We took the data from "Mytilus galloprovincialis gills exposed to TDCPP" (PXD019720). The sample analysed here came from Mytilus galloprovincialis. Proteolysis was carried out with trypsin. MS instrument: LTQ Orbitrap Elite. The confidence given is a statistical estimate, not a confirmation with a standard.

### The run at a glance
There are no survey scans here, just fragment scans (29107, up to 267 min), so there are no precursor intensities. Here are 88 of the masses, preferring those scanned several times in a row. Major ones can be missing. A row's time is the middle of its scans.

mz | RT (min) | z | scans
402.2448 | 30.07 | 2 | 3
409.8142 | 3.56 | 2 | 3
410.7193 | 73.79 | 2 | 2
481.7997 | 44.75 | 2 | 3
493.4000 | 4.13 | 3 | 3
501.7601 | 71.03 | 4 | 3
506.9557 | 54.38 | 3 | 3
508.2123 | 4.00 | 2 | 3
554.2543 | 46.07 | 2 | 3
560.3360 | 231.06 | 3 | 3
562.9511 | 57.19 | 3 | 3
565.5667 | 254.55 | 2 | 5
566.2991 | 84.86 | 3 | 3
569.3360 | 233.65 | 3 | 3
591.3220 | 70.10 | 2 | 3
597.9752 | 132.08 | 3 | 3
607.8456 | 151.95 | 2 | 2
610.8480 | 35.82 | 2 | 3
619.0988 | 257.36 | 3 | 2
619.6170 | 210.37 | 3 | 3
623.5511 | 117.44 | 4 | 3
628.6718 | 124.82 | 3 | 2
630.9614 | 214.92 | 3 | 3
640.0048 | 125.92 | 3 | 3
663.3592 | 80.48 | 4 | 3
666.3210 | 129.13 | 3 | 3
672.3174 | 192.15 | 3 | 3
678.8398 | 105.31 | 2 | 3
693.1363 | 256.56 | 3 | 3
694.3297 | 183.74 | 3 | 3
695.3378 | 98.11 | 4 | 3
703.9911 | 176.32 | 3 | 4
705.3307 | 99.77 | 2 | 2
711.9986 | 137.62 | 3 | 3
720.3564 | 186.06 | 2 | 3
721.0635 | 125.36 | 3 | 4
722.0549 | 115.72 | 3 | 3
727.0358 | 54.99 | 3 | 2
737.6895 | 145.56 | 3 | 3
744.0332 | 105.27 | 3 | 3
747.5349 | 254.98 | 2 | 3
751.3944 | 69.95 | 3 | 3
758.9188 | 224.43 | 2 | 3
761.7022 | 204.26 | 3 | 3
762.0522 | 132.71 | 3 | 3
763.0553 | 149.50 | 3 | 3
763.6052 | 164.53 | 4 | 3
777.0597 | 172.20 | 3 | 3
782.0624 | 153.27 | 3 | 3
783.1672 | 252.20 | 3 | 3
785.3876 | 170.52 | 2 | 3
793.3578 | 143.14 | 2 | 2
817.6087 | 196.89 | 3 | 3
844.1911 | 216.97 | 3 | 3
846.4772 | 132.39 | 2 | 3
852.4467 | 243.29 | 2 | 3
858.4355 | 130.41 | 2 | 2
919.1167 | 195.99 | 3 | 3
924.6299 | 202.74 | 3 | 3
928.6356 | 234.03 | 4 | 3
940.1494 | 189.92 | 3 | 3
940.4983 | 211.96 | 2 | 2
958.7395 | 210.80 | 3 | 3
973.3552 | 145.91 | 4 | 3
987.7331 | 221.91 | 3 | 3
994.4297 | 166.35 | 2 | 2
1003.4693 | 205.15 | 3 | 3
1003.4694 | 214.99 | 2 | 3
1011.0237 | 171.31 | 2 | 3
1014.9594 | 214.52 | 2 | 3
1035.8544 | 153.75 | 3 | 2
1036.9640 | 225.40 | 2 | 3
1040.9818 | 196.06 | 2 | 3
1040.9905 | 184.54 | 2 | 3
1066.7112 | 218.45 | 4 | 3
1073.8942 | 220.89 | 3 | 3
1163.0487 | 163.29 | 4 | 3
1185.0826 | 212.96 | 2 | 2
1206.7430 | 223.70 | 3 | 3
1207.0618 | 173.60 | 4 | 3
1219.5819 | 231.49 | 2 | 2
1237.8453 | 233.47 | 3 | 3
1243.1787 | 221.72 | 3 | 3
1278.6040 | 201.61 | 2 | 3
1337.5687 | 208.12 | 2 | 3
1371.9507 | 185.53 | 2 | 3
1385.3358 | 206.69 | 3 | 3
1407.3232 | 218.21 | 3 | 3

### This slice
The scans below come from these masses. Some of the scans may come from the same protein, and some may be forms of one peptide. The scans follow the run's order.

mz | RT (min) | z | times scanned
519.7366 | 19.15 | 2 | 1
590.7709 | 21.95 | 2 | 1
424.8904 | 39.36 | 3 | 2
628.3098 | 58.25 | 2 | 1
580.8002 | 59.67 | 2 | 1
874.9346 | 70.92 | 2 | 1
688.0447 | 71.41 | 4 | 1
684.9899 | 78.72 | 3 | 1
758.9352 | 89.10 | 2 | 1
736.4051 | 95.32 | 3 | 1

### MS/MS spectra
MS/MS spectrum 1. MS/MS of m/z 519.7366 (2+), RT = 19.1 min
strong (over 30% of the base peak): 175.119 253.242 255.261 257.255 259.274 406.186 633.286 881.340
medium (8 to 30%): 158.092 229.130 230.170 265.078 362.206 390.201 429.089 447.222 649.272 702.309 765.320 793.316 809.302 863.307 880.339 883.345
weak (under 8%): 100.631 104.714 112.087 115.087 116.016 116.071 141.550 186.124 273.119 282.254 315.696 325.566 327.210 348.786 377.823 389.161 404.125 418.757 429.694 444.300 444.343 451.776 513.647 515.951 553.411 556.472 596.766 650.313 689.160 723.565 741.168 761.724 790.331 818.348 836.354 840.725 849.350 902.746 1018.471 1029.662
Peak identities: 175.119 y1 +R; 406.186 y3 +C[Carbamidomethyl]A; 649.272 y6 +GAD; 390.201 b1 +[TMT6plex]-C[Carbamidomethyl]; 447.222 b2 +G; 633.286 b4 +AD; 793.316 b5 +C[Carbamidomethyl]; 158.092 y1-NH3; 229.130 y2-NH3; 389.161 y3-NH3; 362.206 a1; 765.320 a5; 404.125 internal-GADC[Carbamidomethyl]; 112.087 imm(R-NH3); 230.170 tag ion
Sequence: [TMT6plex]-C[Carbamidomethyl]GADC[Carbamidomethyl]AR
Match confidence: 95%
Protein: Agrin (MGAL_10B025405, A0A8B6BVN2)

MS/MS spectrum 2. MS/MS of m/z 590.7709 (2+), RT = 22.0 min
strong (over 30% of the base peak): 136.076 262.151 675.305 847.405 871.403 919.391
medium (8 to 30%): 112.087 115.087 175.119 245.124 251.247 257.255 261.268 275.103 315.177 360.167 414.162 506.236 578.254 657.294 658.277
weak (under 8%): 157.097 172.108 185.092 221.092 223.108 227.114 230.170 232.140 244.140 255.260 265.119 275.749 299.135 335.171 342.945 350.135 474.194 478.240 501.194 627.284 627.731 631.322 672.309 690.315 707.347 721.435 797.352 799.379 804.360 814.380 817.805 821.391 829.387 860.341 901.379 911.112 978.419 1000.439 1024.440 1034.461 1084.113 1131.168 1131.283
Peak identities: 175.119 y1 +R; 262.151 y2 +S; 578.254 y5 +SND; 675.305 y6 +P; 350.135 b3 +[Acetyl]-SYG; 506.236 b4 +R; 690.315 b6 +PS; 804.360 b7 +N; 919.391 b8 +D; 244.140 y2-H2O; 245.124 y2-NH3; 474.194 y4-NH3; 657.294 y6-H2O; 658.277 y6-NH3; 814.380 y7-NH3; 871.403 y8-NH3; 1034.461 y9-NH3; 275.103 b2-H2O; 672.309 b6-H2O; 901.379 b8-H2O; 265.119 a2; 478.240 a4; 157.097 internal-PS-CO; 185.092 internal-PS; 221.092 internal-YG; 299.135 internal-PSN; 414.162 internal-PSND; 501.194 internal-PSNDS; 112.087 imm(R-NH3); 136.076 imm(Y)
Sequence: [Acetyl]-SYGRPSNDSR
Match confidence: 99%
Protein: Splicing factor, arginine/serine-rich 1/9 (MGAL_10B015778, A0A8B6C5Q8)

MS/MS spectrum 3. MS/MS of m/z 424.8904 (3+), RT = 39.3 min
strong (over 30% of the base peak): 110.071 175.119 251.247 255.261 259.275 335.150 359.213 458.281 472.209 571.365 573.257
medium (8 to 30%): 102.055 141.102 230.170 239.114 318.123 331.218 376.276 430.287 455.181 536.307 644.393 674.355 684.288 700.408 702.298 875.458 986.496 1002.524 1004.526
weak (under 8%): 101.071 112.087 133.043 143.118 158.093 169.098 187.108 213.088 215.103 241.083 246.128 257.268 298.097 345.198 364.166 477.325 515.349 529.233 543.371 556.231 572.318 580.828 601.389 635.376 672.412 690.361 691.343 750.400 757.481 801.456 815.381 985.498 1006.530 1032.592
Peak identities: 175.119 y1 +R; 335.150 y2 +C[Carbamidomethyl]; 472.209 y3 +H; 573.257 y4 +T; 702.298 y5 +E; 815.381 y6 +L; 359.213 b1 +[TMT6plex]-E; 458.281 b2 +V; 571.365 b3 +L; 700.408 b4 +E; 801.456 b5 +T; 158.093 y1-NH3; 318.123 y2-NH3; 455.181 y3-NH3; 556.231 y4-NH3; 684.288 y5-H2O; 331.218 a1; 430.287 a2; 543.371 a3; 672.412 a4; 239.114 internal-TH; 298.097 internal-HC[Carbamidomethyl]; 102.055 imm(E); 110.071 imm(H); 112.087 imm(R-NH3); 133.043 imm(C(cam)); 230.170 tag ion
Sequence: [TMT6plex]-EVLETHC[Carbamidomethyl]R
Match confidence: 99%
Protein: PLAC domain-containing protein (MGAL_10B015494, A0A8B6BF67)

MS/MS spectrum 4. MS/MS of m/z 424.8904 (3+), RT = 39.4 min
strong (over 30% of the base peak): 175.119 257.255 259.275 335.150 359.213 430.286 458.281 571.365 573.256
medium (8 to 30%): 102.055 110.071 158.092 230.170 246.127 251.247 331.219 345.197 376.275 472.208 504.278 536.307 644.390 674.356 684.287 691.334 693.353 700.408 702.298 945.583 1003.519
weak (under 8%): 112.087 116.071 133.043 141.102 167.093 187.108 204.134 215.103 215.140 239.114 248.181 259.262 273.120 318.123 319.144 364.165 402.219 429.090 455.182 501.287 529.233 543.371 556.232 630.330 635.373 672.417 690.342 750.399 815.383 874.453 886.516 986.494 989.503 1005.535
The same precursor as scan 3 and at about the same time. Shared peaks include scan 3's b3, b4, y1, y2, y3, y4, y5 and y6.
Peak identities: 175.119 y1 +R; 335.150 y2 +C[Carbamidomethyl]; 472.208 y3 +H; 573.256 y4 +T; 702.298 y5 +E; 815.383 y6 +L; 359.213 b1 +[TMT6plex]-E; 458.281 b2 +V; 571.365 b3 +L; 700.408 b4 +E; 158.092 y1-NH3; 318.123 y2-NH3; 455.182 y3-NH3; 556.232 y4-NH3; 684.287 y5-H2O; 331.219 a1; 430.286 a2; 543.371 a3; 672.417 a4; 239.114 internal-TH; 102.055 imm(E); 110.071 imm(H); 112.087 imm(R-NH3); 133.043 imm(C(cam)); 230.170 tag ion
Sequence: [TMT6plex]-EVLETHC[Carbamidomethyl]R
Match confidence: 99%
Protein: PLAC domain-containing protein (MGAL_10B015494, A0A8B6BF67)

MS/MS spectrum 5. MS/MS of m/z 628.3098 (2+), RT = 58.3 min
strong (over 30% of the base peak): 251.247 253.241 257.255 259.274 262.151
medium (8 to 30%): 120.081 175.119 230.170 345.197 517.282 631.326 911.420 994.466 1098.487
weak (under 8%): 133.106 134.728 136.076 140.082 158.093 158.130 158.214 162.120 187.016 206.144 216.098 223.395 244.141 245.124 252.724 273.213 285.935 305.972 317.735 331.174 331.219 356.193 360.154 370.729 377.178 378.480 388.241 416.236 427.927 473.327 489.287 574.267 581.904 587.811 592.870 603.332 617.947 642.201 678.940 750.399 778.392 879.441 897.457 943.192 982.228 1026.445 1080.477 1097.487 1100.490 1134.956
Peak identities: 175.119 y1 +R; 262.151 y2 +S; 377.178 y3 +N[Deamidated]; 911.420 y8; 345.197 b1 +[TMT6plex]-D; 416.236 b2 +A; 517.282 b3 +T; 631.326 b4 +N; 778.392 b5 +F; 879.441 b6 +T; 994.466 b7 +N[Deamidated]; 158.093 y1-NH3; 244.141 y2-H2O; 245.124 y2-NH3; 360.154 y3-NH3; 388.241 a2; 489.287 a3; 603.332 a4; 750.399 a5; 216.098 internal-TN; 120.081 imm(F); 230.170 tag ion
Sequence: [TMT6plex]-DATNFTN[Deamidated]SR
Match confidence: 99%
Protein: Dolichyl-diphosphooligosaccharide--protein glycosyltransferase subunit 1 (MGAL_10B066712, A0A8B6DCU4)

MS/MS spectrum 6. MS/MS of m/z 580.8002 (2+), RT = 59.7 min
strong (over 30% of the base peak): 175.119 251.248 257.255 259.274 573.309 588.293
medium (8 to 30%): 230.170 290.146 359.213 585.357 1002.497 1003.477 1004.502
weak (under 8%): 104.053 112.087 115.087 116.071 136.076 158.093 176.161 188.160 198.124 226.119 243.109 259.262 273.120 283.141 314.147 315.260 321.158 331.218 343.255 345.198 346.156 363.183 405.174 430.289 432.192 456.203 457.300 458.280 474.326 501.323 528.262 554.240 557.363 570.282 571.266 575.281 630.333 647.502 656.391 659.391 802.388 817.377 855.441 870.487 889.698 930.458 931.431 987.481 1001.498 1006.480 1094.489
Peak identities: 175.119 y1 +R; 363.183 y3 +GM; 588.293 y5 +PQ; 802.388 y7 +VD; 359.213 b1 +[TMT6plex]-E; 458.280 b2 +V; 573.309 b3 +D; 855.441 b6 +PQG; 158.093 y1-NH3; 346.156 y3-NH3; 571.266 y5-NH3; 331.218 a1; 430.289 a2; 283.141 internal-PQG; 104.053 imm(M); 112.087 imm(R-NH3); 230.170 tag ion
Sequence: [TMT6plex]-EVDPQGMR
Match confidence: 95%
Protein: dynamin GTPase (MGAL_10B034037, A0A8B6FL00)
Likely also present: [TMT6plex]-LNQAVDDR [z=2] - 290.146 y2; 405.174 y3; 457.300 b2; 575.281 y5; 585.357 b3; 656.391 b4; 817.377 y7; 870.487 b6

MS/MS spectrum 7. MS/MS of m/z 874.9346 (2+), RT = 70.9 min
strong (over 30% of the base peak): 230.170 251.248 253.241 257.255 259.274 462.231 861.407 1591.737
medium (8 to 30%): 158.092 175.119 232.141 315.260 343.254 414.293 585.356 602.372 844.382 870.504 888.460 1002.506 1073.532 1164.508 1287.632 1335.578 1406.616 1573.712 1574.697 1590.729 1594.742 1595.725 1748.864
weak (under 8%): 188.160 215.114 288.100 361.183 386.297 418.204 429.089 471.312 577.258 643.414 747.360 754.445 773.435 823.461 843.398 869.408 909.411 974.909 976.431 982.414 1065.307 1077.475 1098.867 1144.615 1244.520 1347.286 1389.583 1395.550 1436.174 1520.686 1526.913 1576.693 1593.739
Peak identities: 175.119 y1 +R; 232.141 y2 +G; 361.183 y3 +E; 462.231 y4 +T; 577.258 y5 +D; 747.360 y7 +AV; 861.407 y8 +N; 976.431 y9 +D; 1077.475 y10 +T; 1164.508 y11 +S; 1335.578 y13 +GN; 1406.616 y14 +A; 343.254 b1 +[TMT6plex]-L; 414.293 b2 +A; 471.312 b3 +G; 585.356 b4 +N; 773.435 b6 +ST; 888.460 b7 +D; 1002.506 b8 +N; 1073.532 b9 +A; 1287.632 b11 +VD; 158.092 y1-NH3; 215.114 y2-NH3; 843.398 y8-H2O; 844.382 y8-NH3; 1389.583 y14-NH3; 315.260 a1; 386.297 a2; 1748.864 parent; 230.170 tag ion
Sequence: [TMT6plex]-LAGNSTDNAVDTEGR
Match confidence: 99%
Protein: BRO1 domain-containing protein (MGAL_10B054977, A0A8B6FYY2)

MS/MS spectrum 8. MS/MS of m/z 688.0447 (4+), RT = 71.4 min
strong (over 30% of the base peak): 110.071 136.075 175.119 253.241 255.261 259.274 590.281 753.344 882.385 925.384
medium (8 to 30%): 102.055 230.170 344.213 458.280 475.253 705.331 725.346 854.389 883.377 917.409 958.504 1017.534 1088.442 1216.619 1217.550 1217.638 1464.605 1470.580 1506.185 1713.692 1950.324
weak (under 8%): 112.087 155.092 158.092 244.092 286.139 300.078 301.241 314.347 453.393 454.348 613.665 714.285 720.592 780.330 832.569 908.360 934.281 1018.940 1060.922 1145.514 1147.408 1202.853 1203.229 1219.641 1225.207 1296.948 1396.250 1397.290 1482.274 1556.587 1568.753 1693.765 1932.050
Peak identities: 175.119 y1 +R; 714.285 y5; 925.384 y7 +PN; 1088.442 y8 +Y; 344.213 b1 +[TMT6plex]-N; 475.253 b2 +M; 590.281 b3 +D; 753.344 b4 +Y; 882.385 b5 +E; 158.092 y1-NH3; 908.360 y7-NH3; 1713.692 y13-NH3; 725.346 a4; 854.389 a5; 244.092 internal-QD; 102.055 imm(E); 110.071 imm(H); 112.087 imm(R-NH3); 136.075 imm(Y); 230.170 tag ion
Sequence: [TMT6plex]-NMDYEHQDQDRYPNC[Carbamidomethyl]TYDR
Match confidence: 99%
Protein: Uncharacterized protein (MGAL_10B022556, A0A8B6GDC8)

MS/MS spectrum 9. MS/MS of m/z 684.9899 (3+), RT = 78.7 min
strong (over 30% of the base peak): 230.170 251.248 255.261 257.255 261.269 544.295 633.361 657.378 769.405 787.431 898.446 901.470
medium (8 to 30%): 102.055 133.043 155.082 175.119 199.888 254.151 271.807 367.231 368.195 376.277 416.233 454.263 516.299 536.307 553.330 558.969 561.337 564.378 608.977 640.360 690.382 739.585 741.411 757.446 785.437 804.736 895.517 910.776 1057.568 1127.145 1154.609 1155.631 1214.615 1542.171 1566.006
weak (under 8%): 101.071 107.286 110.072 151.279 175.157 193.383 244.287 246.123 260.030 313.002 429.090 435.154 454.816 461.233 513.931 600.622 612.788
Peak identities: 376.277 y1 +K[TMT6plex]; 536.307 y2 +C[Carbamidomethyl]; 633.361 y3 +P; 416.233 b2 +[TMT6plex]-DA; 544.295 b3 +Q; 657.378 b4 +I; 785.437 b5 +Q; 516.299 a3; 757.446 a5; 101.071 imm(Q); 102.055 imm(E); 133.043 imm(C(cam)); 230.170 tag ion
Sequence: [TMT6plex]-DAQIQC[Carbamidomethyl]EGEC[Carbamidomethyl]PC[Carbamidomethyl]K[TMT6plex]
Match confidence: 95%
Protein: Agrin (MGAL_10B025405, A0A8B6BVN2)
Likely also present: [TMT6plex]-HSVSEEPGVNPETIATR [z=3] - 175.119 y1; 454.263 b2; 553.330 b3; 561.337 y5; 640.360 b4; 690.382 y6; 769.405 b5; 787.431 y7; 898.446 b6; 901.470 y8; 1057.568 y10

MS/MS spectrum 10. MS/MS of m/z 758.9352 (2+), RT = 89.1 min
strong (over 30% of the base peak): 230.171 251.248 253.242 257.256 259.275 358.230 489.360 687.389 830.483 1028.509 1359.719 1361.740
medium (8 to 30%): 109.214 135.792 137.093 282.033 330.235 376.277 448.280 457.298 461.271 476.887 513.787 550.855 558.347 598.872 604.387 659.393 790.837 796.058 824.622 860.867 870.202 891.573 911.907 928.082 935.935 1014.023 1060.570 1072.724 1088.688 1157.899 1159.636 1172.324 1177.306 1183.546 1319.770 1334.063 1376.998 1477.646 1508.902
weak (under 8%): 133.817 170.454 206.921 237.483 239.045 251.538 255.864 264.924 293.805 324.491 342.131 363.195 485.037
Peak identities: 376.277 y1 +K[TMT6plex]; 489.360 y2 +I; 604.387 y3 +D; 830.483 y5 +PE; 1060.570 y7 +TE; 1159.636 y8 +V; 358.230 b1 +[TMT6plex]-Q; 457.298 b2 +V; 558.347 b3 +T; 687.389 b4 +E; 1028.509 b7 +PED; 330.235 a1; 659.393 a4; 342.131 internal-PED; 230.171 tag ion
Sequence: [TMT6plex]-QVTEPEDIK[TMT6plex]
Match confidence: 99%
Protein: Solute carrier family 39 (Zinc transporter), member 7 (MGAL_10B081194, A0A8B6DI22)

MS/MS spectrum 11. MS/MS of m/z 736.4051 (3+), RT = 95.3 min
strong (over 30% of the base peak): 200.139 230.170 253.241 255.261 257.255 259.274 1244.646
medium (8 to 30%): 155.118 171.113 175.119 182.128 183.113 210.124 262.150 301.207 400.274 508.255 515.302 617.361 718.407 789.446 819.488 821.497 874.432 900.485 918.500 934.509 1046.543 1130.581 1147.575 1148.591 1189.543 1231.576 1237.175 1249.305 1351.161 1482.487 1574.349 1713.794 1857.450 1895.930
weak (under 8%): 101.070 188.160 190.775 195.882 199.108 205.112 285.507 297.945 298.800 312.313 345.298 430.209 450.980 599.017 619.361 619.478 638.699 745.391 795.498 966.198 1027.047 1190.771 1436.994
Peak identities: 619.361 y4; 301.207 b1 +[TMT6plex]-A; 400.274 b2 +V; 515.302 b3 +D; 745.391 b5 +ET; 874.432 b6 +E; 1231.576 b9 +IED; 230.170 tag ion
Sequence: [TMT6plex]-AVDETEIEDK[TMT6plex]GGEK[TMT6plex]
Match confidence: 90%
Protein: Uncharacterized protein (MGAL_10B015569, A0A8B6ES39)

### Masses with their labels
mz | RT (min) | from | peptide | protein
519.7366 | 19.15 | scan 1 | [TMT6plex]-C[Carbamidomethyl]GADC[Carbamidomethyl]AR | Agrin (A0A8B6BVN2)
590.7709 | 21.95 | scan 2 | [Acetyl]-SYGRPSNDSR | Splicing factor, arginine/serine-rich 1/9 (A0A8B6C5Q8)
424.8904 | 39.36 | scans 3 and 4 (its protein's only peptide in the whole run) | [TMT6plex]-EVLETHC[Carbamidomethyl]R | PLAC domain-containing protein (A0A8B6BF67) (rests on one peptide)
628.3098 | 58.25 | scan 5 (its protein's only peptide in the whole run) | [TMT6plex]-DATNFTN[Deamidated]SR | Dolichyl-diphosphooligosaccharide--protein glycosyltransferase subunit 1 (A0A8B6DCU4) (rests on one peptide)
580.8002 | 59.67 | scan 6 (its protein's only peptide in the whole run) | [TMT6plex]-EVDPQGMR | dynamin GTPase (A0A8B6FL00) (rests on one peptide)
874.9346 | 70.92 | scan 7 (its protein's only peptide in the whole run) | [TMT6plex]-LAGNSTDNAVDTEGR | BRO1 domain-containing protein (A0A8B6FYY2) (rests on one peptide)
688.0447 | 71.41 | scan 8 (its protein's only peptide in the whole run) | [TMT6plex]-NMDYEHQDQDRYPNC[Carbamidomethyl]TYDR | Uncharacterized protein (A0A8B6GDC8) (rests on one peptide)
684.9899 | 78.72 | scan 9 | [TMT6plex]-DAQIQC[Carbamidomethyl]EGEC[Carbamidomethyl]PC[Carbamidomethyl]K[TMT6plex] | Agrin (A0A8B6BVN2)
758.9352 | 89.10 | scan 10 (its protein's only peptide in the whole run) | [TMT6plex]-QVTEPEDIK[TMT6plex] | Solute carrier family 39 (Zinc transporter), member 7 (A0A8B6DI22) (rests on one peptide)
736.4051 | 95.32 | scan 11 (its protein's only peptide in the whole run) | [TMT6plex]-AVDETEIEDK[TMT6plex]GGEK[TMT6plex] | Uncharacterized protein (A0A8B6ES39) (rests on one peptide)

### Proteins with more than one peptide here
- Scans 1 and 9: 2 peptides of Agrin (MGAL_10B025405, A0A8B6BVN2). These scans cover residues 534-540 and 980-992 of its 1609 residues.